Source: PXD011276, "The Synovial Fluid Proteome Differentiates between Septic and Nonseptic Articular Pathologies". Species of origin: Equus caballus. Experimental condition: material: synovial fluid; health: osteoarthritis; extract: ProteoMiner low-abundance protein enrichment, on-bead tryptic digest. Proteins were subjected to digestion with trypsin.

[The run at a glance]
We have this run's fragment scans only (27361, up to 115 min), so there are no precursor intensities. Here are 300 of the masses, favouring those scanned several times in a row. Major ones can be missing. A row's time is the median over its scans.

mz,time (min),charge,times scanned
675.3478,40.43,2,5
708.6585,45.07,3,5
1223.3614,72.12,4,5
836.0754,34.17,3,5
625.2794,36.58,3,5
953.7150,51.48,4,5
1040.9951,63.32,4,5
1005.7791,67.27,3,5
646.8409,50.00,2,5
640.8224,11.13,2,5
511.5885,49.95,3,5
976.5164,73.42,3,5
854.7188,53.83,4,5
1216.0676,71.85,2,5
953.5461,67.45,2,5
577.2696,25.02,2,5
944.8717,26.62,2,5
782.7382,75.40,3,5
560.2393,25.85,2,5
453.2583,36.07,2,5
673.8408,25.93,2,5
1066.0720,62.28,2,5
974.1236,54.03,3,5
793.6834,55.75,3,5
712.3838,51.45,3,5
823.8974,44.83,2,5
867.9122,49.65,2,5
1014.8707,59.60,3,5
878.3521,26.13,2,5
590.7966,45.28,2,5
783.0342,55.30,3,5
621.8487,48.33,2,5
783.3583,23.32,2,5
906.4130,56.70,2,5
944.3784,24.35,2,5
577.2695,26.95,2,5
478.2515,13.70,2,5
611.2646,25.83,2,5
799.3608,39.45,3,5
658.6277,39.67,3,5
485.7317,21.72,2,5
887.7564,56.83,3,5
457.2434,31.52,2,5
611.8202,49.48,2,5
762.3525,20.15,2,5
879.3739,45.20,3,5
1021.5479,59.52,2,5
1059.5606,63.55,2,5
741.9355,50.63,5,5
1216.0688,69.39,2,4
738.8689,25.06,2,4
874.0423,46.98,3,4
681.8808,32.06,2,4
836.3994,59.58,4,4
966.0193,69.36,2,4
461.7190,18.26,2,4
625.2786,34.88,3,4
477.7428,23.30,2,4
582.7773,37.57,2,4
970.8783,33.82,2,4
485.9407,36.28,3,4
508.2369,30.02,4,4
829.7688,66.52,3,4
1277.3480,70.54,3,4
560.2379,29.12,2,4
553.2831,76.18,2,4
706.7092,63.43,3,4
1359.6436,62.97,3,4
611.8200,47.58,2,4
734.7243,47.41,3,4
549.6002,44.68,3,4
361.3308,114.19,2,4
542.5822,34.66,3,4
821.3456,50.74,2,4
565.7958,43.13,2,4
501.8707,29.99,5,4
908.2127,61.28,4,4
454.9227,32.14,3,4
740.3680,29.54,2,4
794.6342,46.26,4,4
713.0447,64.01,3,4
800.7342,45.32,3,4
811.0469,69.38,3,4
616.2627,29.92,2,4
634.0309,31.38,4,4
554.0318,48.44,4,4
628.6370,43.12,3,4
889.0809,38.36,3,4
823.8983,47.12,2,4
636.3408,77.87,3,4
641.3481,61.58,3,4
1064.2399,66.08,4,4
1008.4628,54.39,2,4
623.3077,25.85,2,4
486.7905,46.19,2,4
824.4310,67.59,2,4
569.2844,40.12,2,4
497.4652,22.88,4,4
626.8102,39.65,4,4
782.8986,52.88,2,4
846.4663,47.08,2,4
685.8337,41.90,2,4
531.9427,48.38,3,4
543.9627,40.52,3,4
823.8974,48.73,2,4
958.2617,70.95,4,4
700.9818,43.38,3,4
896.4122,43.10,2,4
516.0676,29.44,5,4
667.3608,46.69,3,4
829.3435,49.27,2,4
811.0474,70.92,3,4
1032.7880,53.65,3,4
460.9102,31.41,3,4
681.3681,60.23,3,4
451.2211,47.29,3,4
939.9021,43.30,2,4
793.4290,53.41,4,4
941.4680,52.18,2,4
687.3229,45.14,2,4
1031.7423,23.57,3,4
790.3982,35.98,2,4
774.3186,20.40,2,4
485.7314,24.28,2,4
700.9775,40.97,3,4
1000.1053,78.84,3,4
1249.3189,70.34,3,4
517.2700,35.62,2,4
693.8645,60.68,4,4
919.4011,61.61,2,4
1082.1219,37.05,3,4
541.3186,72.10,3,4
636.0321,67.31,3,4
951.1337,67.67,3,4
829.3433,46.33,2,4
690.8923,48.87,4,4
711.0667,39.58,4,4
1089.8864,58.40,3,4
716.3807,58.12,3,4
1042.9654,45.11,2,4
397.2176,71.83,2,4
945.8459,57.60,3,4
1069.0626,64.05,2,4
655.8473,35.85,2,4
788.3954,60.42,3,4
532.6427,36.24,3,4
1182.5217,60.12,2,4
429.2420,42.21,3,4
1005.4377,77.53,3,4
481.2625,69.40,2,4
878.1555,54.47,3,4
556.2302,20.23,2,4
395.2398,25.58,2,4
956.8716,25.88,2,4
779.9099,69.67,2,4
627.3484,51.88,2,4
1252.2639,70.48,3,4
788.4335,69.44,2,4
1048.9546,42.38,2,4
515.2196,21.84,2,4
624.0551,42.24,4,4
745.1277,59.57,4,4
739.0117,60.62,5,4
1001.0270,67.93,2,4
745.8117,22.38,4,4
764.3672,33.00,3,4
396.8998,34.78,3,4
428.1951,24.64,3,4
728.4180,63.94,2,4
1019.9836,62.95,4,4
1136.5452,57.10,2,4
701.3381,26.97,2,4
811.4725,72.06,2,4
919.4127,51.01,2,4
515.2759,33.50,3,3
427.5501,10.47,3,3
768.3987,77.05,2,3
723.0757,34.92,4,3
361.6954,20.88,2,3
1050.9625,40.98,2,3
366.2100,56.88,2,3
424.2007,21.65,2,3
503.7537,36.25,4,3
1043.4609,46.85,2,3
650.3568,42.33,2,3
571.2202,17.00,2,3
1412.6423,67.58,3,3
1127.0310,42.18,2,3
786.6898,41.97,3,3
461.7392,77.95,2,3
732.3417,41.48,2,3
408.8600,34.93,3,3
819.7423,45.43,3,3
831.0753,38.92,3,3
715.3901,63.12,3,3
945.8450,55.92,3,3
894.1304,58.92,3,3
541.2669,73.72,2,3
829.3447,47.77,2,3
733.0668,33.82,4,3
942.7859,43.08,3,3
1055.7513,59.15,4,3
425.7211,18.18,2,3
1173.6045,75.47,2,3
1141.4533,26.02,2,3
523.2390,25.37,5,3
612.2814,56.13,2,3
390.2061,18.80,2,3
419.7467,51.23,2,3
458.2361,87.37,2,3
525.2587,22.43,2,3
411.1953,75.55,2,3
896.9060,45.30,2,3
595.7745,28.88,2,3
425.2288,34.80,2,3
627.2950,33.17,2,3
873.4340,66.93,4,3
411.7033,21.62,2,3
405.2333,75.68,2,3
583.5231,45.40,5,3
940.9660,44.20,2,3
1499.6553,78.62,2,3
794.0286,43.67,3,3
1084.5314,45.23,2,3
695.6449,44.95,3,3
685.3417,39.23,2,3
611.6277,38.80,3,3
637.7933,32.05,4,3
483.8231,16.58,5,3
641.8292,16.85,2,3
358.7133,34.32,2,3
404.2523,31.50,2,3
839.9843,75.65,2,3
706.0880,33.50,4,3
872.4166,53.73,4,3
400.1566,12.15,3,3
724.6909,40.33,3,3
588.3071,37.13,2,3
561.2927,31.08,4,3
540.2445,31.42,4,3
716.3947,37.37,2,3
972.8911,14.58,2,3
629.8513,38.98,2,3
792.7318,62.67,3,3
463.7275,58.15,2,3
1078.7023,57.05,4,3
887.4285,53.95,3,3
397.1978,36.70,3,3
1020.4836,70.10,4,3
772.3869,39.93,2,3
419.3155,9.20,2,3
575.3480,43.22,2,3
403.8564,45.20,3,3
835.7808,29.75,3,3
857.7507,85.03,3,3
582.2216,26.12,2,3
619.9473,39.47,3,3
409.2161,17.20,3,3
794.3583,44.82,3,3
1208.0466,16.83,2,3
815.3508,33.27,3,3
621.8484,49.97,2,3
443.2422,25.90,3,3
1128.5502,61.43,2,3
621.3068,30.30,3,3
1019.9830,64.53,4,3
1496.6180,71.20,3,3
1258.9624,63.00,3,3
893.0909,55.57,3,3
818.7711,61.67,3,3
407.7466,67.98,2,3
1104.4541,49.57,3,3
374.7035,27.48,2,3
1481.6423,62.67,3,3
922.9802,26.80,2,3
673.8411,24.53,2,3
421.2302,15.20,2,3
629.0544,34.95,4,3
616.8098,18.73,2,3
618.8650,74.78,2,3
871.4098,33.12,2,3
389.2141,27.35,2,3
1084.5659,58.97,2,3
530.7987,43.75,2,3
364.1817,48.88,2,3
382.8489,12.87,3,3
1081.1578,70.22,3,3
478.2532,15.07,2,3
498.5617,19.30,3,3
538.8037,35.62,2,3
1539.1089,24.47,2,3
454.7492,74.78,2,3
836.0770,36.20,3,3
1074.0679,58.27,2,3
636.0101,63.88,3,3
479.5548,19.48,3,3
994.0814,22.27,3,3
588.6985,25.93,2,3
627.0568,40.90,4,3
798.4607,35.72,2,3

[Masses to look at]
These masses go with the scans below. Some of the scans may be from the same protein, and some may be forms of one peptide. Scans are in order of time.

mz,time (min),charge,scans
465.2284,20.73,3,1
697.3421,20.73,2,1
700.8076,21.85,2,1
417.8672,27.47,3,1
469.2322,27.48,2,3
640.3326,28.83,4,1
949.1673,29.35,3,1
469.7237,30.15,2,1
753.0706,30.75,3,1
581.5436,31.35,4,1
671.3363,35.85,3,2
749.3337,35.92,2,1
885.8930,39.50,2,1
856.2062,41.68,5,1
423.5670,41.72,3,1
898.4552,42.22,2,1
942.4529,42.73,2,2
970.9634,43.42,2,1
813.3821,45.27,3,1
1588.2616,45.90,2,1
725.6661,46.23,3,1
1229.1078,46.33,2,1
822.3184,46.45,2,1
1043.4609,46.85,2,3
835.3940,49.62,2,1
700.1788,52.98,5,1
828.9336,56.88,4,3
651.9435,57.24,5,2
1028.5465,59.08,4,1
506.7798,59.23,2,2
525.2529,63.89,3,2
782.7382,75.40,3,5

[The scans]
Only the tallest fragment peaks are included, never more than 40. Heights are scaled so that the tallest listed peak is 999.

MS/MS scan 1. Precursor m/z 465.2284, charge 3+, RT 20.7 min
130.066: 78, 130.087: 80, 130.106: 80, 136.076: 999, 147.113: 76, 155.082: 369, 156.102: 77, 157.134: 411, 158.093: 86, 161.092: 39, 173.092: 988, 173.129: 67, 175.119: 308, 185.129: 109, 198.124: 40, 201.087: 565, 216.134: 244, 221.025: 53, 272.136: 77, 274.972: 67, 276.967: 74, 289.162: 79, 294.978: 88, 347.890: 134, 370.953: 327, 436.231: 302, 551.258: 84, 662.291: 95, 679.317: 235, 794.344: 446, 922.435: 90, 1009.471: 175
Peptide call: AEALSKDQDFNR - very high
Peak identities:
157.13: int. AL-CO
158.09: y1-NH3
173.09: a2
175.12: y1
185.13: int. AL
198.12: int. SK-H2O
201.09: b2
216.13: int. SK
272.14: y2-NH3
289.16: y2
436.23: y3
551.26: y4
662.29: y5-NH3
679.32: y5
794.34: y6
922.44: y7
1009.47: y8

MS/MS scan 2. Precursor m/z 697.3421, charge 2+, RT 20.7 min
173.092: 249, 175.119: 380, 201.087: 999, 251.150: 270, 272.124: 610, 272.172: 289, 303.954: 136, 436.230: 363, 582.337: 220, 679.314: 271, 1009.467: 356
The same neutral mass as scan 1, in a different charge state and at about the same time. Recurring here: scan 1's b2, y1, y3, y5 and y8.
Peptide call: AEALSKDQDFNR - very high
Peak identities:
173.09: a2
175.12: y1
201.09: b2
272.12: b3
436.23: y3
679.31: y5
1009.47: y8

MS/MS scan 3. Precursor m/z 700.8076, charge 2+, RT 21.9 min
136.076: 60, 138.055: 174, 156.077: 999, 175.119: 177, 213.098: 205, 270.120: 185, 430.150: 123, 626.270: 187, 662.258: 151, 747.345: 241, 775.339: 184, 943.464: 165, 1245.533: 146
Peptide call: REEC(cam)SIPVC(cam)GGH - very high
Peak identities:
156.08: y1
213.10: y2
270.12: y3
430.15: y4
626.27: y6
662.26: b5
747.35: a6
775.34: b6
1245.53: b11

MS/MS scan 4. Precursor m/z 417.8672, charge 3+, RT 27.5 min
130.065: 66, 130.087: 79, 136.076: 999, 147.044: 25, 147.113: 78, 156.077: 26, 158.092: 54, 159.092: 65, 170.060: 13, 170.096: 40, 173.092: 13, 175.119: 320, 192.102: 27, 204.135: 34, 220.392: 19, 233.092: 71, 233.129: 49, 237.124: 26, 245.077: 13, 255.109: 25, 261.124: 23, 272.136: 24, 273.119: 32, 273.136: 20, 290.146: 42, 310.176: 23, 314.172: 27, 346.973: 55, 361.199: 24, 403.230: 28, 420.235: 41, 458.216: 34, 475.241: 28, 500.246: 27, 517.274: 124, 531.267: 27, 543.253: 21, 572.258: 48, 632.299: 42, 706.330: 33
Peptide call: YNWRDNLDR - high
Peak identities:
136.08: Imm-Y
158.09: y1-NH3
159.09: Imm-W
175.12: y1
272.14: y2-H2O
273.12: y2-NH3
290.15: y2
403.23: y3
458.22: int. WRD
500.25: y4-NH3
517.27: y4
572.26: int. NWRD
632.30: y5

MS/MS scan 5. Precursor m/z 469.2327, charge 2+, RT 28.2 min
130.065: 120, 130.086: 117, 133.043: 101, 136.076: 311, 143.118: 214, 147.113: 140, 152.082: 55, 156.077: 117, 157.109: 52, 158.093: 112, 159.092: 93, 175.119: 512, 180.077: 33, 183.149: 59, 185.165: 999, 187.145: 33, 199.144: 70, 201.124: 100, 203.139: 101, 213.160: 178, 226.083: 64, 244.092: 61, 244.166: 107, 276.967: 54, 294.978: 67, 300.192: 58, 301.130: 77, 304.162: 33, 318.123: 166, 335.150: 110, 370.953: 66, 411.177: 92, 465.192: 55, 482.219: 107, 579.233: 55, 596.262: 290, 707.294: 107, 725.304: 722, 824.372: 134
Peptide call: LVENFC(cam)R - very high
Peak identities:
133.04: Imm-C(cam)
157.11: y1-H2O
158.09: y1-NH3
175.12: y1
185.17: a2
213.16: b2
226.08: int. EN-H2O
244.09: int. EN
318.12: y2-NH3
335.15: y2
465.19: y3-NH3
482.22: y3
579.23: y4-NH3
596.26: y4
707.29: y5-H2O
725.30: y5
824.37: y6

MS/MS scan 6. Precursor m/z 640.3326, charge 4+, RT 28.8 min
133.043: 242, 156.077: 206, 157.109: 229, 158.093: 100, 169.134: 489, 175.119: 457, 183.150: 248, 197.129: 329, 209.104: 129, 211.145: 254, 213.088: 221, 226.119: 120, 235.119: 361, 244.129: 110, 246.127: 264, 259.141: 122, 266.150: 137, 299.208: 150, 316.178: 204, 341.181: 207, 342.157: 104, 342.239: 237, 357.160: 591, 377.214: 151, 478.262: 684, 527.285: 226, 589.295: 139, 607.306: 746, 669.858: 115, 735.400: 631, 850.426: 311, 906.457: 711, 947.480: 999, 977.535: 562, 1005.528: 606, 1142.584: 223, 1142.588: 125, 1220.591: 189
Peptide call: RPIAFSD(-h2o)HVHPVC(cam)LPDKETTTR - low; RPIAFS(-h2o)DHVHPVC(cam)LPDKETTTR - very low
Peak identities, assuming the first:
133.04: Imm-C(cam)
157.11: y1-H2O
158.09: y1-NH3
169.13: int. PV-CO
175.12: y1
183.15: int. PI-CO
197.13: int. PV
211.15: int. PI
213.09: int. PD
235.12: int. HP
244.13: int. DK
259.14: y2-NH3
341.18: int. PDK
357.16: int. PVC(cam)
377.21: y3
478.26: y4
589.30: y5-H2O
607.31: y5
669.86: b12++
735.40: y6
850.43: y7
906.46: b8
947.48: y8
977.54: a9
1005.53: b9
1142.58: b10
1220.59: y10

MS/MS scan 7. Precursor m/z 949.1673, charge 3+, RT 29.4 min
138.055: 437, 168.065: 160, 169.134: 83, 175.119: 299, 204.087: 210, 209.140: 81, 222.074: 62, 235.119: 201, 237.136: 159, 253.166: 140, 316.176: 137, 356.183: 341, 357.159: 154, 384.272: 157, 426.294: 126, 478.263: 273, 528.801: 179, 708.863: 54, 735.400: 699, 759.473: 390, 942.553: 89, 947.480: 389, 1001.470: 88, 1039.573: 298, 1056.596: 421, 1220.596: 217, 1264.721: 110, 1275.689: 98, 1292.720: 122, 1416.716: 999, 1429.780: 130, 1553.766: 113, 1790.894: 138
Peptide call: LRRPIAFSDHVHPVC(cam)LPDKETTTR - high
Peak identities:
175.12: y1
209.14: int. HV-CO
235.12: int. HP
237.14: int. HV
253.17: b2-NH3
357.16: int. PVC(cam)
426.29: b3
478.26: y4
528.80: b9++
708.86: y12++
735.40: y6
947.48: y8
1039.57: b9-NH3
1056.60: b9
1220.60: y10
1264.72: a11
1275.69: b11-NH3
1292.72: b11
1416.72: y12
1429.78: b12
1553.77: y13

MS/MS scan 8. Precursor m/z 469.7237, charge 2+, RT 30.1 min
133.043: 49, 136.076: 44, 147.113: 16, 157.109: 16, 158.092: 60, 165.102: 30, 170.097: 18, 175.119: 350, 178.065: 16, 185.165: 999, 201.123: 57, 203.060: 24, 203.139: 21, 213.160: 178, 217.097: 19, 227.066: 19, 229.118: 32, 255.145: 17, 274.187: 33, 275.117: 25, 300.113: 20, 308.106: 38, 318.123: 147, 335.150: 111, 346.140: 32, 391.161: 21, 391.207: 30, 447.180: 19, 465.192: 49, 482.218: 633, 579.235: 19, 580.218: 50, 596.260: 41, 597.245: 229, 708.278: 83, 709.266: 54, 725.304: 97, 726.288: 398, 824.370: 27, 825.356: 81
Relative to scan 5, this peptide measures about 0.98 Da heavier. The peaks in common include that scan's b2, y1, y2 and y3. Moved by the same mass: scan 5's y4 to 597.25, y5 to 726.29, y6 to 825.36.
Peptide call: LVEN(deam)FC(cam)R - very high
Peak identities:
133.04: Imm-C(cam)
157.11: y1-H2O
158.09: y1-NH3
175.12: y1
185.17: a2
201.12: int. VE-CO
213.16: b2
229.12: int. VE
308.11: int. FC(cam)
318.12: y2-NH3
335.15: y2
465.19: y3-NH3
482.22: y3
579.24: y4-H2O
580.22: y4-NH3
597.25: y4
708.28: y5-H2O
709.27: y5-NH3
726.29: y5
825.36: y6

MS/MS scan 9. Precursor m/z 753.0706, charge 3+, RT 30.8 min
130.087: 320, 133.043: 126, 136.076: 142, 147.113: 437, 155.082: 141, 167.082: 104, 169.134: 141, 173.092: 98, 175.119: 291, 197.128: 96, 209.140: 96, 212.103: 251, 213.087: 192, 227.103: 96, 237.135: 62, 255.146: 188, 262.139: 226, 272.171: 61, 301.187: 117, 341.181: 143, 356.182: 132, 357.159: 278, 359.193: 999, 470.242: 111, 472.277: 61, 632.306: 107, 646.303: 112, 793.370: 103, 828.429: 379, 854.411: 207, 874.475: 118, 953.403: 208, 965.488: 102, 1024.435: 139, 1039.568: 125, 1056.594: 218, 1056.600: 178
Against scan 7, this peptide measures about 588.29 Da lighter. The peaks in common include that scan's b9. Shifted by that mass: scan 7's y6 to 147.11 (y1 here), y8 to 359.19 (y3 here), y10 to 632.31 (y5 here), y12 to 828.43 (y7 here), y13 to 965.49 (y8 here).
Peptide call: LRRPIAFSDHVHPVC(cam)LPDK - high
Peak identities:
130.09: y1-NH3
133.04: Imm-C(cam)
147.11: y1
169.13: int. PV-CO
197.13: int. PV
209.14: int. HV-CO
213.09: int. PD
237.14: int. HV
262.14: y2
341.18: y3-H2O
357.16: int. PVC(cam)
359.19: y3
470.24: int. PVC(cam)L
472.28: y4
632.31: y5
828.43: y7
965.49: y8
1039.57: b9-NH3
1056.59: b9

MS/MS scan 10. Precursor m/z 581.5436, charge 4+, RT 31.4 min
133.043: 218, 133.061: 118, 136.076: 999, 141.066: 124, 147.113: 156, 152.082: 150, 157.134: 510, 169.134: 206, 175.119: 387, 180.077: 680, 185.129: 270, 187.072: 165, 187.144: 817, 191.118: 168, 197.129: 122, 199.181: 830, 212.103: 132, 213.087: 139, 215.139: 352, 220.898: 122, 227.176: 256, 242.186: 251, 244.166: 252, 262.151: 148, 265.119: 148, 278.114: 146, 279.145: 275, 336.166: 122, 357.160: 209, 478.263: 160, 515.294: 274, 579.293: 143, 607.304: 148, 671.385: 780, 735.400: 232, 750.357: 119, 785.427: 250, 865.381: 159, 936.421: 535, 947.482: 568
Against scan 7, this peptide measures about 522.33 Da lighter. Recurring here: scan 7's y1, y4, y6 and y8.
Peptide call: IAFSDHVHPVC(cam)LPDKETTTR - high
Peak identities:
133.04: Imm-C(cam)
157.13: a2
175.12: y1
185.13: b2
357.16: int. PVC(cam)
478.26: y4
607.30: y5
735.40: y6
947.48: y8

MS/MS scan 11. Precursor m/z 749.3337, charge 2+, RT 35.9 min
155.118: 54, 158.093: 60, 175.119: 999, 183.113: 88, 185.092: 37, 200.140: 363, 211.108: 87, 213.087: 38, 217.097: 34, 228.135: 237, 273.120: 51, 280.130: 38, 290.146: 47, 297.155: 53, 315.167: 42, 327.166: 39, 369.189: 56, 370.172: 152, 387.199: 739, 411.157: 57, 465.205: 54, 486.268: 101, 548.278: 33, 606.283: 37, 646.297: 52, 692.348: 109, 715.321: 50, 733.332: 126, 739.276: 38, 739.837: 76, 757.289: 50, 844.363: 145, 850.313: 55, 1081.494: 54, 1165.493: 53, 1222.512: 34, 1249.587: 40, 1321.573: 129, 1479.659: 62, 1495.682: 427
Peptide call: NLSPSLESC(cam)VPDR plus an aluminium ion in place of three protons (+23.958 Da), site not determined - high
Peak identities:
158.09: y1-NH3
175.12: y1
185.09: int. SP
200.14: a2
211.11: b2-NH3
213.09: int. PD
228.14: b2
273.12: y2-NH3
290.15: y2
297.16: b3-H2O
315.17: b3
369.19: y3-H2O
370.17: y3-NH3
387.20: y3
486.27: y4
646.30: y5
715.32: y6-H2O
733.33: y6
1165.49: y10-H2O

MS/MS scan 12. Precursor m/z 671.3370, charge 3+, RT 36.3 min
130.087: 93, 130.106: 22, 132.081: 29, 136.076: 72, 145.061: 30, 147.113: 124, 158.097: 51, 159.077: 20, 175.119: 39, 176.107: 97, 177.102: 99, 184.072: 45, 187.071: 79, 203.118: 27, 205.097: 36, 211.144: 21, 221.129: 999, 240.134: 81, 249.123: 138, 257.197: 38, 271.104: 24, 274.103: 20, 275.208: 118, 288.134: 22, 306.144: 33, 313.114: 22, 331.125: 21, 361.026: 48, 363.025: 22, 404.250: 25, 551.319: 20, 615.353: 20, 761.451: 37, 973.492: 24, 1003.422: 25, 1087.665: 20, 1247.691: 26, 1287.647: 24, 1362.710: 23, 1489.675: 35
Peptide call: TFGSGEADC(cam)GLRPLFEKK - very high
Peak identities:
130.09: y1-NH3
145.06: int. GS
147.11: y1
159.08: int. GE-CO
177.10: int. FG-CO
187.07: int. GE
205.10: int. FG
211.14: int. PL
221.13: a2
249.12: b2
257.20: y2-H2O
274.10: int. SGE
275.21: y2
288.13: b3-H2O
306.14: b3
331.13: int. GSGE
404.25: y3
551.32: y4
615.35: int. PLFEK
761.45: y6
1087.67: y9
1247.69: y10
1362.71: y11

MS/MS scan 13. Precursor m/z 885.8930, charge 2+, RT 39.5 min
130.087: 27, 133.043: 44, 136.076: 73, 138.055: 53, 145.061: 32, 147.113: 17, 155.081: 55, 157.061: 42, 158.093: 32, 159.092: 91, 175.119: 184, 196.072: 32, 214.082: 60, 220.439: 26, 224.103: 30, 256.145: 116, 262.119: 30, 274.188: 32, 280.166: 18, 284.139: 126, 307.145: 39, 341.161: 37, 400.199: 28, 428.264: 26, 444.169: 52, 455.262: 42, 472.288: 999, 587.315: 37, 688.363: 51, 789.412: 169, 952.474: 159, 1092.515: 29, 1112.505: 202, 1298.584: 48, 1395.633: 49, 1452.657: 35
Peptide call: GSSSGPWC(cam)YTTDPTVR - very high
Peak identities:
133.04: Imm-C(cam)
136.08: Imm-Y
145.06: b2
155.08: int. GP
158.09: y1-NH3
159.09: Imm-W
175.12: y1
214.08: b3-H2O
256.15: int. PW-CO
274.19: y2
284.14: int. PW
341.16: int. GPW
444.17: int. PWC(cam)
455.26: y4-NH3
472.29: y4
587.32: y5
688.36: y6
789.41: y7
952.47: y8
1112.51: y9
1298.58: y10
1395.63: y11
1452.66: y12

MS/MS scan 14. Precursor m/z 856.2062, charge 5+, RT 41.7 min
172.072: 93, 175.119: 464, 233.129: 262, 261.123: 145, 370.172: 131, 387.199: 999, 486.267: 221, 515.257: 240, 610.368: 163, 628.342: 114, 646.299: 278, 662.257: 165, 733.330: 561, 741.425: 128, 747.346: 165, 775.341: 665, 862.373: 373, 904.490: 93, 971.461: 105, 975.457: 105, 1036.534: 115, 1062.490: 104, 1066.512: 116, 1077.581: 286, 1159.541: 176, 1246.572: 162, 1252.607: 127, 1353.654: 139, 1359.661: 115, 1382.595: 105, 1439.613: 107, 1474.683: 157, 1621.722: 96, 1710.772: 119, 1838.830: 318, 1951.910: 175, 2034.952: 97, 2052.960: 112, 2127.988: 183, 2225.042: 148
Relative to scan 11, this peptide measures about 2779.34 Da heavier. Shared peaks include that scan's y1, y3, y4, y5 and y6.
Peptide call: REEC(cam)SIPVC(cam)GGHGVTAQLTPYSSSTKN(deam)LSPSLESC(cam)VPDR - very high
Peak identities:
175.12: y1
233.13: int. PY-CO
261.12: int. PY
370.17: y3-NH3
387.20: y3
486.27: y4
646.30: y5
662.26: b5
733.33: y6
747.35: a6
775.34: b6
862.37: y7
971.46: b8
975.46: y8
1062.49: y9
1066.51: b20-H2O++
1159.54: y10
1246.57: y11
1359.66: y12
1382.60: b12
1439.61: b13
1474.68: y13
1621.72: b15-H2O
1710.77: b16
1838.83: b17
1951.91: b18
2034.95: b19-H2O
2052.96: b19
2127.99: y19
2225.04: y20

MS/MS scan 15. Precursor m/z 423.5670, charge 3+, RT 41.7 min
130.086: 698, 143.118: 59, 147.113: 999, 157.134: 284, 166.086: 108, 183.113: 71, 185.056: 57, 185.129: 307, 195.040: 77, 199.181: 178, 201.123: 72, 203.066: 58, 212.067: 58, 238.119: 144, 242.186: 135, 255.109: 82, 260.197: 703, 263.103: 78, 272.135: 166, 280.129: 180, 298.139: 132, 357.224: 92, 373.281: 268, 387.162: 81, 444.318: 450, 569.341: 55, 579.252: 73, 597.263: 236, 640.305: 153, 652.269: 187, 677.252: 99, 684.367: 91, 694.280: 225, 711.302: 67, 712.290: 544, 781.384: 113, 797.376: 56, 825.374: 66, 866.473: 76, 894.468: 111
Peptide call: DN(-nh3)LDRDIALLK - moderate
Peak identities:
130.09: y1-NH3
147.11: y1
157.13: int. IA-CO
185.06: a2
185.13: int. IA
195.04: b2-H2O
242.19: y2-H2O
260.20: y2
272.14: int. DR
298.14: a3
373.28: y3
387.16: int. DRD
444.32: y4
579.25: b5-H2O
597.26: b5
694.28: b6-H2O
712.29: b6
797.38: a7
825.37: b7

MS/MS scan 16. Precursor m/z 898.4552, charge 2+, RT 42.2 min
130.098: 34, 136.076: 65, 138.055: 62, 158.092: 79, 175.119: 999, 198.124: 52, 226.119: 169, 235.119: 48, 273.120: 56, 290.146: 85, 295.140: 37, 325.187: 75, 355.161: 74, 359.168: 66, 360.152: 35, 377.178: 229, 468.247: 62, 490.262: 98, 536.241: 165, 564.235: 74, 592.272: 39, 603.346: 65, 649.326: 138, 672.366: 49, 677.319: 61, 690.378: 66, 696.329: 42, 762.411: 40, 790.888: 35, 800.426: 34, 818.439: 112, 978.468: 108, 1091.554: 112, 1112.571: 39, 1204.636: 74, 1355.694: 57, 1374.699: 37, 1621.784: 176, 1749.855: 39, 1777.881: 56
Peptide call: KSPQELLC(cam)GASLISDR with a sodium ion in place of a proton (+21.982 Da) (unlocalised) - high
Peak identities:
158.09: y1-NH3
175.12: y1
198.12: b2-H2O
226.12: int. PQ
273.12: y2-NH3
290.15: y2
359.17: y3-H2O
360.15: y3-NH3
377.18: y3
490.26: y4
592.27: b5
603.35: y5
672.37: y6-H2O
690.38: y6
790.89: y14++
800.43: b7-H2O
818.44: b7
978.47: b8
1091.55: y10
1204.64: y11
1621.78: b15

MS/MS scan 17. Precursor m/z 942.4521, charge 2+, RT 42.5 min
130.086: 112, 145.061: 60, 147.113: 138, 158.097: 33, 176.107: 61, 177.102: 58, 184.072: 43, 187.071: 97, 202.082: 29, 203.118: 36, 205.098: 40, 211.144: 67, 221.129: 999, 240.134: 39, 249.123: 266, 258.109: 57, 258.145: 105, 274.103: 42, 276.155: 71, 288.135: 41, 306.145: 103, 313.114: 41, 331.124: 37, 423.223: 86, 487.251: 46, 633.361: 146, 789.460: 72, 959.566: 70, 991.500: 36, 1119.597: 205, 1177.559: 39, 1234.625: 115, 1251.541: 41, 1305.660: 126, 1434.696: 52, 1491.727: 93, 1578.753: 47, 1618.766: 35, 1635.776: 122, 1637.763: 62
Against scan 12, the neutral mass is about 128.10 Da lighter. Shared peaks include scan 12's b2, b3 and y1. Moved by the same mass: scan 12's y3 to 276.16 (y2 here), y4 to 423.22 (y3 here), y6 to 633.36 (y5 here), y9 to 959.57 (y8 here), y10 to 1119.60 (y9 here).
Peptide call: TFGSGEADC(cam)GLRPLFEK - very high
Peak identities:
130.09: y1-NH3
145.06: int. GS
147.11: y1
177.10: int. FG-CO
184.07: int. GSG-H2O
187.07: int. GE
202.08: int. GSG
205.10: int. FG
211.14: int. PL
221.13: a2
249.12: b2
258.11: int. GEA
258.15: y2-H2O
274.10: int. SGE
276.16: y2
288.14: b3-H2O
306.15: b3
331.12: int. GSGE
423.22: y3
487.25: int. PLFE
633.36: y5
789.46: y6
959.57: y8
1119.60: y9
1234.63: y10
1251.54: b12
1305.66: y11
1434.70: y12
1491.73: y13
1578.75: y14
1618.77: y15-NH3
1635.78: y15

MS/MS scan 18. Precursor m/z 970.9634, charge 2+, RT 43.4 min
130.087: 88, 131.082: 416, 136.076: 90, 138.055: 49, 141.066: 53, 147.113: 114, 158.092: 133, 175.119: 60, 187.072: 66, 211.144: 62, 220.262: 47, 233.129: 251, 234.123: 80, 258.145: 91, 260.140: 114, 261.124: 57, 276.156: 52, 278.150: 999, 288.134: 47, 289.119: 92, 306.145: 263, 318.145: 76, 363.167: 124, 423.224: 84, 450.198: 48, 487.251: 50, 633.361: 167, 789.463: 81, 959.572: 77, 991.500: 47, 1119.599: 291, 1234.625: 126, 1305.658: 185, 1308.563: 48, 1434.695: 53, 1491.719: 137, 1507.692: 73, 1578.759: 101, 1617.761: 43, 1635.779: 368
Compared with scan 17, this peptide measures about 57.02 Da heavier. The peaks in common include scan 17's y8, y9, y10, y11, y12, y13, y14 and y15. Moved by the same mass: scan 17's b2 to 306.15, b3 to 363.17, b12 to 1308.56.
Peptide call: (cam)-TFGSGEADC(cam)GLRPLFEK - moderate
Peak identities:
130.09: y1-NH3
131.08: a1
147.11: y1
187.07: int. GE
211.14: int. PL
258.15: y2-H2O
276.16: y2
278.15: a2
288.13: b2-H2O
306.15: b2
363.17: b3
423.22: y3
450.20: b4
633.36: y5
789.46: y6
959.57: y8
1119.60: y9
1234.63: y10
1305.66: y11
1308.56: b12
1434.70: y12
1491.72: y13
1578.76: y14
1617.76: y15-H2O
1635.78: y15

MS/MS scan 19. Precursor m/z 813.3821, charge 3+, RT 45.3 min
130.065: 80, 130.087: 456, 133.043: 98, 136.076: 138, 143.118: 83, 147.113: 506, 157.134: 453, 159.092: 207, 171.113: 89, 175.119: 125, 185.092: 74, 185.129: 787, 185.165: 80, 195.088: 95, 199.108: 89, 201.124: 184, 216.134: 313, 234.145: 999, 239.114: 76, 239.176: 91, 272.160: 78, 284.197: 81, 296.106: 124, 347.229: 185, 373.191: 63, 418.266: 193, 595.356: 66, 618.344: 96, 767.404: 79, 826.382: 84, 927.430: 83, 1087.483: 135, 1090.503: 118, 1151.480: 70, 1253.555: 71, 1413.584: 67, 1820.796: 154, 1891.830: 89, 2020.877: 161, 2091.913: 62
Peptide call: LAVTTHGSPC(cam)LVWASSDAEALSK with a calcium ion in place of two protons (+37.947 Da); the site is not settled - low
Peak identities:
130.09: y1-NH3
133.04: Imm-C(cam)
143.12: int. AV-CO
147.11: y1
157.13: a2
159.09: Imm-W
171.11: int. AV
185.09: int. SP
185.13: b2
195.09: int. HG
201.12: y4-NH3++
216.13: y2-H2O
234.15: y2
239.11: int. TH
272.16: int. AVT
284.20: b3
347.23: y3
373.19: int. C(cam)LV
418.27: y4
618.34: y6
767.40: b8
1820.80: b17
1891.83: b18
2020.88: b19
2091.91: b20

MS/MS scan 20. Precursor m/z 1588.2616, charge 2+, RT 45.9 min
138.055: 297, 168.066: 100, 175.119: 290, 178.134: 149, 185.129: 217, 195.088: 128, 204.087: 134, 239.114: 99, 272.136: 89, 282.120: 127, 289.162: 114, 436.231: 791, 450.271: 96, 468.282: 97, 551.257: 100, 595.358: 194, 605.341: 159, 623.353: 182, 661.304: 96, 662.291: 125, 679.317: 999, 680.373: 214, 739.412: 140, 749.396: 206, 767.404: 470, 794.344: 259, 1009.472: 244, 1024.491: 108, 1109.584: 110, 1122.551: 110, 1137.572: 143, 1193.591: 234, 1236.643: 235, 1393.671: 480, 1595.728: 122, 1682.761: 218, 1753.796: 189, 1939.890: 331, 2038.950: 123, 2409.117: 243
Against scan 2, the neutral mass is about 1781.84 Da heavier. The peaks in common include that scan's y1, y3, y5 and y8.
Peptide call: LAVTTHGSPC(cam)LVWASSDAEALSKDQDFNR - very high
Peak identities:
175.12: y1
185.13: b2
195.09: int. HG
239.11: int. TH
272.14: y2-NH3
282.12: int. HGS
289.16: y2
436.23: y3
468.28: b5-H2O
551.26: y4
595.36: a6
605.34: b6-H2O
623.35: b6
661.30: y5-H2O
662.29: y5-NH3
679.32: y5
680.37: b7
739.41: a8
749.40: b8-H2O
767.40: b8
794.34: y6
1009.47: y8
1024.49: b10
1109.58: a11
1122.55: y9
1137.57: b11
1193.59: y10
1236.64: b12
1393.67: y12
1595.73: y14
1682.76: y15
1753.80: y16
1939.89: y17
2038.95: y18
2409.12: y21

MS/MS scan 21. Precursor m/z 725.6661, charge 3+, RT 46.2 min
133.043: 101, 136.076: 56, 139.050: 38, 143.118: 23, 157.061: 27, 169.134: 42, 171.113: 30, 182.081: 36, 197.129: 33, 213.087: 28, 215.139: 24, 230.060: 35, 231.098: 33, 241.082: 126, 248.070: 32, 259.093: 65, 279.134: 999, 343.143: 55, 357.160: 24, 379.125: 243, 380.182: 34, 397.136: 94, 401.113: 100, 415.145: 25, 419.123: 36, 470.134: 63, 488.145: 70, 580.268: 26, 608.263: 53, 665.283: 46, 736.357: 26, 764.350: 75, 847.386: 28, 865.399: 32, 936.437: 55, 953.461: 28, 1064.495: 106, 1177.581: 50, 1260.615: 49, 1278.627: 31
Peptide call: EEC(cam)SIPVC(cam)GGHGVTAQLTPY - high
Peak identities:
133.04: Imm-C(cam)
136.08: Imm-Y
169.13: int. PV-CO
182.08: y1
197.13: int. PV
215.14: int. LT
230.06: int. C(cam)S-H2O
231.10: a2
241.08: b2-H2O
248.07: int. C(cam)S
259.09: b2
279.13: y2
357.16: int. PVC(cam)
380.18: y3
401.11: b3-H2O
419.12: b3
488.15: b4-H2O
608.26: int. PVC(cam)GGH

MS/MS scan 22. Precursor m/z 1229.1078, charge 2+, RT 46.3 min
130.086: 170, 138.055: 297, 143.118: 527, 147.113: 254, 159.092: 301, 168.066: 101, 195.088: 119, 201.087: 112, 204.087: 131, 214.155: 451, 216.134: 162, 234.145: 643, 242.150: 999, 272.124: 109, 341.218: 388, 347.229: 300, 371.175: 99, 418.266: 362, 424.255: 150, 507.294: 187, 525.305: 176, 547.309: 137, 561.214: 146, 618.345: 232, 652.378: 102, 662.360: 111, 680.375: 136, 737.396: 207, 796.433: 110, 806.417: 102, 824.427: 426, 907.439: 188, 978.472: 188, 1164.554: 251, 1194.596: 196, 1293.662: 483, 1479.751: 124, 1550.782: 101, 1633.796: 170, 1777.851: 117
Peptide call: (cam)-LAVTTHGSPC(cam)LVWASSDAEALSK - moderate
Peak identities:
130.09: y1-NH3
143.12: a1
147.11: y1
159.09: Imm-W
195.09: int. HG
201.09: int. AE
214.16: a2
216.13: y2-H2O
234.15: y2
242.15: b2
272.12: int. AEA
341.22: b3
347.23: y3
371.18: int. PC(cam)L
418.27: y4
424.26: b4-H2O
525.31: b5-H2O
547.31: y5
618.35: y6
652.38: a6
662.36: b6-H2O
680.38: b6
737.40: b7
796.43: a8
806.42: b8-H2O
824.43: b8
907.44: y9
978.47: y10
1164.55: y11
1194.60: b11
1293.66: b12
1479.75: b13
1550.78: b14
1633.80: y15
1777.85: y17

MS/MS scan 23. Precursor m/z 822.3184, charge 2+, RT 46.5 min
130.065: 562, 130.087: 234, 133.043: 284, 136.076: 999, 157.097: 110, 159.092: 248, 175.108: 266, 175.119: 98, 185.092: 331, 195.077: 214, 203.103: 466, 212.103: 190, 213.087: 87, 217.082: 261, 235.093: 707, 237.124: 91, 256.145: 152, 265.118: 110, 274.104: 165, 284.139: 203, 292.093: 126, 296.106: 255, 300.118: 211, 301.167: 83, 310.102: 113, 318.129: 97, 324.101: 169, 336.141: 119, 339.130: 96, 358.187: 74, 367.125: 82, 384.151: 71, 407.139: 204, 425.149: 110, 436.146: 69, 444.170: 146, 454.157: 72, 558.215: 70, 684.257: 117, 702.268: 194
Peptide call: NPDGSSSGPWC(cam)YTTD - high
Peak identities:
133.04: Imm-C(cam)
136.08: Imm-Y
159.09: Imm-W
175.11: int. TT-CO
185.09: int. PD-CO
195.08: b2-NH3
203.10: int. TT
212.10: b2
213.09: int. PD
217.08: y2-H2O
235.09: y2
237.12: int. YT-CO
256.15: int. PW-CO
265.12: int. YT
284.14: int. PW
296.11: int. C(cam)Y-CO
310.10: b3-NH3
318.13: y3-H2O
324.10: int. C(cam)Y
336.14: y3
367.13: b4-NH3
384.15: b4
407.14: int. C(cam)YT-H2O
425.15: int. C(cam)YT
444.17: int. PWC(cam)
454.16: b5-NH3
558.22: b6
684.26: b8-H2O
702.27: b8

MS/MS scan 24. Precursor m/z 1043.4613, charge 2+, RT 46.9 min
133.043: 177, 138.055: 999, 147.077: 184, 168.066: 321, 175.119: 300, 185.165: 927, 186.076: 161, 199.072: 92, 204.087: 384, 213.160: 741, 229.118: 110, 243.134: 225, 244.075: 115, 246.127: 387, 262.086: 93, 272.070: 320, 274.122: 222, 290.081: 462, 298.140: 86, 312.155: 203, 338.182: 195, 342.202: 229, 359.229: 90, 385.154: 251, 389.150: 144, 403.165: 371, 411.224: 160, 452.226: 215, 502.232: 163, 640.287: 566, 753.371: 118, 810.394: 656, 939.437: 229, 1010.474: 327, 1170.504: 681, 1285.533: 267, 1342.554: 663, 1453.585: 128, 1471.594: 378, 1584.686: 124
Peptide call: LVEC(cam)LEGN(deam)C(cam)AEGLGMNYR - very high
Peak identities:
133.04: Imm-C(cam)
175.12: y1
185.17: a2
213.16: b2
229.12: int. VE
243.13: int. LE
246.13: int. C(cam)L-CO
262.09: int. EC(cam)-CO
272.07: int. EC(cam)-H2O
274.12: int. C(cam)L
290.08: int. EC(cam)
338.18: y2
342.20: b3
385.15: int. EC(cam)L-H2O
389.15: int. VEC(cam)
403.17: int. EC(cam)L
452.23: y3
502.23: b4
640.29: y5
753.37: y6
810.39: y7
939.44: y8
1010.47: y9
1170.50: y10
1285.53: y11
1342.55: y12
1453.59: y13-H2O
1471.59: y13
1584.69: y14

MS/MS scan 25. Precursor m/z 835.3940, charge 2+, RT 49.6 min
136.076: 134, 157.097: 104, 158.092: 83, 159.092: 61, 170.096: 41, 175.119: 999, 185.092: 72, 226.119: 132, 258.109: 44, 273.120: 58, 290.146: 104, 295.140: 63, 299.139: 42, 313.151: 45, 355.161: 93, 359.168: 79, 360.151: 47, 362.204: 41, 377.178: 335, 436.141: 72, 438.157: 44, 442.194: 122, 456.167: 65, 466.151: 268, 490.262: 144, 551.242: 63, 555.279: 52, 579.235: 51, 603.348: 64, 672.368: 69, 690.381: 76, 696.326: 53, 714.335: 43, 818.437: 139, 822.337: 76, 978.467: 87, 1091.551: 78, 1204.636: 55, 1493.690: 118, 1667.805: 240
Against scan 16, the neutral mass is about 126.12 Da lighter. Shared peaks include that scan's y1, y2, y3, y4, y5, y6, y10 and y11. Moved by the same mass: scan 16's b5 to 466.15 (b4 here).
Peptide call: SPQELLC(cam)GASLISDR and an aluminium ion in place of three protons (+23.958 Da), position not fixed by the fragments - high
Peak identities:
157.10: a2
158.09: y1-NH3
175.12: y1
185.09: b2
226.12: int. PQ
273.12: y2-NH3
290.15: y2
295.14: b3-H2O
313.15: b3
359.17: y3-H2O
360.15: y3-NH3
377.18: y3
438.16: a4
466.15: b4
490.26: y4
551.24: a5
579.24: b5
603.35: y5
672.37: y6-H2O
690.38: y6
818.44: y8
978.47: y9
1091.55: y10
1204.64: y11

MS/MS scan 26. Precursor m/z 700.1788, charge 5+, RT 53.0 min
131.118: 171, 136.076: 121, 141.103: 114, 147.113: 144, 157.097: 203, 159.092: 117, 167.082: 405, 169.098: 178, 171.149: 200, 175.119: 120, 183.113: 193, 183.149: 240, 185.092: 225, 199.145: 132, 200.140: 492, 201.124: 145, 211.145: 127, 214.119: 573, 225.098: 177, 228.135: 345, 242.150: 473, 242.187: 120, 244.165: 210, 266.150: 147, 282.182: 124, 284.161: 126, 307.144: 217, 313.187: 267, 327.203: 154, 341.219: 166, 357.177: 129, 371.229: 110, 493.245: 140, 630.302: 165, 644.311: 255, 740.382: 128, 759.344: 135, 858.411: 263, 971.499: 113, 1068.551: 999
Peptide call: LKETWTGHIGEVQPSVLQVVNLPIVEHSVC(cam)K - high
Peak identities:
147.11: y1
159.09: Imm-W
242.19: b2
266.15: int. PSV-H2O
284.16: int. PSV
307.14: y2
313.19: int. VVN
327.20: int. QVV
341.22: int. VLQ
357.18: int. EVQ
371.23: b3
493.25: y4
630.30: y5
740.38: b13++
759.34: y6
858.41: y7
971.50: y8
1068.55: y9

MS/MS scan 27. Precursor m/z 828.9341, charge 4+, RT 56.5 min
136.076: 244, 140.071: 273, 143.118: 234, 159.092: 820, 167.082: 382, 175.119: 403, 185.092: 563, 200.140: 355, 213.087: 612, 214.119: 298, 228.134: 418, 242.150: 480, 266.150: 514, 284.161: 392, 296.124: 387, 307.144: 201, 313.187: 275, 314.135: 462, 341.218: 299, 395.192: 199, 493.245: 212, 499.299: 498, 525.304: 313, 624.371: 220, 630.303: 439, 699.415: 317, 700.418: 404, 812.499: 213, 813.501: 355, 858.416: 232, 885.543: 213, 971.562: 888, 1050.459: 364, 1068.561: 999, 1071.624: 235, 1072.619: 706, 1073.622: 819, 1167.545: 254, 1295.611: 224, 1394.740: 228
Peptide call: ETWTGH(cam)IGEVQPSVLQVVNLPIVEHSVC(cam)K - very low; ETWTGHIGE(cam)VQPSVLQVVNLPIVEHSVC(cam)K - very low
Peak identities, assuming the first:
159.09: Imm-W
213.09: b2-H2O
266.15: int. PSV-H2O
284.16: int. PSV
307.14: y2
313.19: int. VVN
341.22: int. VLQ
493.25: y4
525.30: int. PSVLQ
624.37: int. PSVLQV
630.30: y5
858.42: y7
1050.46: b9-H2O
1068.56: y9
1167.55: b10
1295.61: b11
1394.74: y12

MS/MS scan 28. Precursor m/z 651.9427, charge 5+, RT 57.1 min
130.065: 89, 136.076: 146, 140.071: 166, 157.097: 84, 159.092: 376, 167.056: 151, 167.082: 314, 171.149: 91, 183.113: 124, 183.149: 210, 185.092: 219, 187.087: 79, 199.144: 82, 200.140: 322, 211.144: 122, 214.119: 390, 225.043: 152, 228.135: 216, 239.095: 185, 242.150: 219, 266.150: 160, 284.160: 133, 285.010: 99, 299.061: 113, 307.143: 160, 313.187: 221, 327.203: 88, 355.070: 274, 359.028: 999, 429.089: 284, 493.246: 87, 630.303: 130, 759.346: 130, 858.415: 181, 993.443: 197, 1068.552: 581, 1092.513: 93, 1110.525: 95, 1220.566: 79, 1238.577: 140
Compared with scan 26, this peptide measures about 241.18 Da lighter. Shared peaks include scan 26's y2, y4, y5, y6, y7 and y9.
Peptide call: ETWTGHIGEVQPSVLQVVNLPIVEHSVC(cam)K - high
Peak identities:
159.09: Imm-W
266.15: int. PSV-H2O
284.16: int. PSV
307.14: y2
313.19: int. VVN
327.20: int. QVV
493.25: y4
630.30: y5
759.35: y6
858.42: y7
993.44: b9-H2O
1068.55: y9
1092.51: b10-H2O
1110.53: b10
1220.57: b11-H2O
1238.58: b11

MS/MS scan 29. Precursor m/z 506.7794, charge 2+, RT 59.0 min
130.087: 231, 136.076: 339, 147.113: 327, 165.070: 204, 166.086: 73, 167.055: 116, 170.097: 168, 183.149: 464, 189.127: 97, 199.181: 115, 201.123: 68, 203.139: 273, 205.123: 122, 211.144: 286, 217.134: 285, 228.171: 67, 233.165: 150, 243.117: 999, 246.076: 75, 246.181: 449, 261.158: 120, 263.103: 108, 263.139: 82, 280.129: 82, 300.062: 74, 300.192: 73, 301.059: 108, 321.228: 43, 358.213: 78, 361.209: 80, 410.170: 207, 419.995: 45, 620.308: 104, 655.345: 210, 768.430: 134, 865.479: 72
Peptide call: FPLFFDVK - very high
Peak identities:
130.09: y1-NH3
147.11: y1
217.13: a2
228.17: y2-H2O
246.18: y2
358.21: b3
361.21: y3
410.17: int. FFD
620.31: int. PLFFD
655.35: y5
768.43: y6
865.48: y7

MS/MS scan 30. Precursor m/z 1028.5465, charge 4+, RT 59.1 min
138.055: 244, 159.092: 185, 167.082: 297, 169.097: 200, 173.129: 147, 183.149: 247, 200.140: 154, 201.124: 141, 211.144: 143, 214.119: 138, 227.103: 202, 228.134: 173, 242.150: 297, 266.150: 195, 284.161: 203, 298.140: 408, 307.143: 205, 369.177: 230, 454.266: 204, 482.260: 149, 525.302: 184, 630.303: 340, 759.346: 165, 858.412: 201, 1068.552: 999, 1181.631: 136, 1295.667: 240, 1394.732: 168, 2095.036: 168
Against scan 26, the neutral mass is about 614.30 Da heavier. Recurring here: that scan's y2, y5, y6, y7 and y9.
Peptide call: VTGWGNLKETWTGHIGEVQPSVLQVVNLPIVEHSVC(cam)K - high
Peak identities:
159.09: Imm-W
173.13: a2
183.15: int. LP-CO
200.14: int. NL-CO
201.12: b2
211.14: int. LP
214.12: int. VN
228.13: int. NL
242.15: int. LQ
266.15: int. PSV-H2O
284.16: int. PSV
307.14: y2
525.30: int. PSVLQ
630.30: y5
759.35: y6
858.41: y7
1068.55: y9
1181.63: y10
1295.67: y11
1394.73: y12

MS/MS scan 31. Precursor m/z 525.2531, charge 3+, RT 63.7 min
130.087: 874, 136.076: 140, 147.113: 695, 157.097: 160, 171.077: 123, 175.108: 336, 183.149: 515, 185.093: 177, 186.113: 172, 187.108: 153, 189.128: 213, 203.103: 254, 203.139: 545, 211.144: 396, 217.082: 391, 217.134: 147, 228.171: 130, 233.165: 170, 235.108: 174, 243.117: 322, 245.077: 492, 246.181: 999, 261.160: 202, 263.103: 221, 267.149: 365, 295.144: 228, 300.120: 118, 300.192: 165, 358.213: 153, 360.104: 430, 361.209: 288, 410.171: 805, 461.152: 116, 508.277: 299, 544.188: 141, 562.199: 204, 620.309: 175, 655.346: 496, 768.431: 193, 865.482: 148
Compared with scan 29, this peptide measures about 561.19 Da heavier. The peaks in common include that scan's y1, y2, y3, y5, y6 and y7.
Peptide call: TTDEDFPLFFDVK - very high
Peak identities:
130.09: y1-NH3
147.11: y1
175.11: a2
183.15: int. PL-CO
185.09: b2-H2O
203.10: b2
211.14: int. PL
217.08: int. TD
228.17: y2-H2O
233.17: int. LF-CO
235.11: int. DF-CO
245.08: int. DE
246.18: y2
261.16: int. LF
263.10: int. DF
267.15: int. FF-CO
295.14: int. FF
300.12: b3-H2O
358.21: int. FPL
360.10: int. DED
361.21: y3
410.17: int. FFD
461.15: int. TDED
508.28: y4
544.19: b5-H2O
562.20: b5
620.31: int. PLFFD
655.35: y5
768.43: y6
865.48: y7

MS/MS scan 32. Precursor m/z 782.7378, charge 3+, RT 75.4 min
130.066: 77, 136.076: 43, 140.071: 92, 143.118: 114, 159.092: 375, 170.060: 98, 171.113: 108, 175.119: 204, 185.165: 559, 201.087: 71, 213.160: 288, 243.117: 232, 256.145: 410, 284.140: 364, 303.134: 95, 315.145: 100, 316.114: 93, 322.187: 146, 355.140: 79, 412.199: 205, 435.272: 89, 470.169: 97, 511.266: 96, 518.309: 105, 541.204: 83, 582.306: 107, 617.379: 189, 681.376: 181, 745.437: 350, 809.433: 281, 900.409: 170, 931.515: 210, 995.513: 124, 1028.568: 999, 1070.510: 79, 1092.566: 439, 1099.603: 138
Peptide call: IVEGWDAELGLAPWQVM(ox)IFR - very high
Peak identities:
143.12: int. LG-CO
159.09: Imm-W
171.11: int. LG
175.12: y1
185.17: a2
201.09: int. AE
213.16: b2
256.15: int. PW-CO
284.14: int. PW
315.15: int. WQ
316.11: int. DAE
322.19: y2
412.20: int. PWQ
435.27: y3
511.27: int. PWQV
518.31: y4-CH4SO
582.31: y4
617.38: y5-CH4SO
681.38: y5
745.44: y6-CH4SO
809.43: y6
900.41: b8
931.52: y7-CH4SO
995.51: y7
1028.57: y8-CH4SO
1070.51: b10
1092.57: y8
1099.60: y9-CH4SO

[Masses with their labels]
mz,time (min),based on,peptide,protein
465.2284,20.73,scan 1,AEALSKDQDFNR,Prothrombin (F7BFJ1)
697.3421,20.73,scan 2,AEALSKDQDFNR,Prothrombin (F7BFJ1)
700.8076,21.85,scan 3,REEC(cam)SIPVC(cam)GGH,Prothrombin (F7BFJ1)
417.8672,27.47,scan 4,YNWRDNLDR,Prothrombin (F7BFJ1)
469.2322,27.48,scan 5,LVENFC(cam)R,Prothrombin (F7BFJ1)
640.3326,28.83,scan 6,RPIAFSD(-h2o)HVHPVC(cam)LPDKETTTR (site uncertain),Prothrombin (F7BFJ1)
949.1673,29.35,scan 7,LRRPIAFSDHVHPVC(cam)LPDKETTTR,Prothrombin (F7BFJ1)
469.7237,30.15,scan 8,LVEN(deam)FC(cam)R,Prothrombin (F7BFJ1)
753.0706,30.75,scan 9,LRRPIAFSDHVHPVC(cam)LPDK,Prothrombin (F7BFJ1)
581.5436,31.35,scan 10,IAFSDHVHPVC(cam)LPDKETTTR,Prothrombin (F7BFJ1)
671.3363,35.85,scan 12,TFGSGEADC(cam)GLRPLFEKK,Prothrombin (F7BFJ1)
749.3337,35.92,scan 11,NLSPSLESC(cam)VPDR with an aluminium ion in place of three protons (+23.958 Da); the site is not settled,Prothrombin (F7BFJ1)
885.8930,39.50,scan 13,GSSSGPWC(cam)YTTDPTVR,Prothrombin (F7BFJ1)
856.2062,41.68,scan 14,REEC(cam)SIPVC(cam)GGHGVTAQLTPYSSSTKN(deam)LSPSLESC(cam)VPDR,Prothrombin (F7BFJ1)
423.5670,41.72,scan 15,DN(-nh3)LDRDIALLK (uncertain),"Prothrombin (F7BFJ1), if the peptide is right"
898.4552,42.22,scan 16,"KSPQELLC(cam)GASLISDR and a sodium ion in place of a proton (+21.982 Da), position not fixed by the fragments",Prothrombin (F7BFJ1)
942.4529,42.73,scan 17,TFGSGEADC(cam)GLRPLFEK,Prothrombin (F7BFJ1)
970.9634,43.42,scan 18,(cam)-TFGSGEADC(cam)GLRPLFEK (uncertain),"Prothrombin (F7BFJ1), if the peptide is right"
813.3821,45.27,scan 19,"LAVTTHGSPC(cam)LVWASSDAEALSK and a calcium ion in place of two protons (+37.947 Da), position not fixed by the fragments (only a guess)","Prothrombin (F7BFJ1), if the peptide is right"
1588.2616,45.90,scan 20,LAVTTHGSPC(cam)LVWASSDAEALSKDQDFNR,Prothrombin (F7BFJ1)
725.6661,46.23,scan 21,EEC(cam)SIPVC(cam)GGHGVTAQLTPY,Prothrombin (F7BFJ1)
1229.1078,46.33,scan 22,(cam)-LAVTTHGSPC(cam)LVWASSDAEALSK (uncertain),"Prothrombin (F7BFJ1), if the peptide is right"
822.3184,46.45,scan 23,NPDGSSSGPWC(cam)YTTD,Prothrombin (F7BFJ1)
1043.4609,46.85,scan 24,LVEC(cam)LEGN(deam)C(cam)AEGLGMNYR,Prothrombin (F7BFJ1)
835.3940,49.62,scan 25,"SPQELLC(cam)GASLISDR, carrying an aluminium ion in place of three protons (+23.958 Da) at an undetermined site",Prothrombin (F7BFJ1)
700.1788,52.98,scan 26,LKETWTGHIGEVQPSVLQVVNLPIVEHSVC(cam)K,Prothrombin (F7BFJ1)
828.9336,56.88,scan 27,ETWTGH(cam)IGEVQPSVLQVVNLPIVEHSVC(cam)K (only a guess),"Prothrombin (F7BFJ1), if the peptide is right"
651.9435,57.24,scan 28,ETWTGHIGEVQPSVLQVVNLPIVEHSVC(cam)K,Prothrombin (F7BFJ1)
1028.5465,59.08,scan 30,VTGWGNLKETWTGHIGEVQPSVLQVVNLPIVEHSVC(cam)K,Prothrombin (F7BFJ1)
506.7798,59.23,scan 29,FPLFFDVK,Prothrombin (F7BFJ1)
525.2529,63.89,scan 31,TTDEDFPLFFDVK,Prothrombin (F7BFJ1)
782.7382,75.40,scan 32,IVEGWDAELGLAPWQVM(ox)IFR,Prothrombin (F7BFJ1)

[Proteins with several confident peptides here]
- Scans 1, 2, 3, 4, 5, 6, 7, 8, 9, 10, 11, 12, 13, 14, 16, 17, 20, 21, 23, 24, 25, 26, 28, 29, 30, 31 and 32: 25 peptides of Prothrombin (F2, F7BFJ1). These scans cover residues 101-118, 160-217, 225-253, 257-263, 315-345, 364-399, 453-461, 468-491 and 501-537 of its 622 residues. Scans 15, 18, 19, 22 and 27 may belong here too.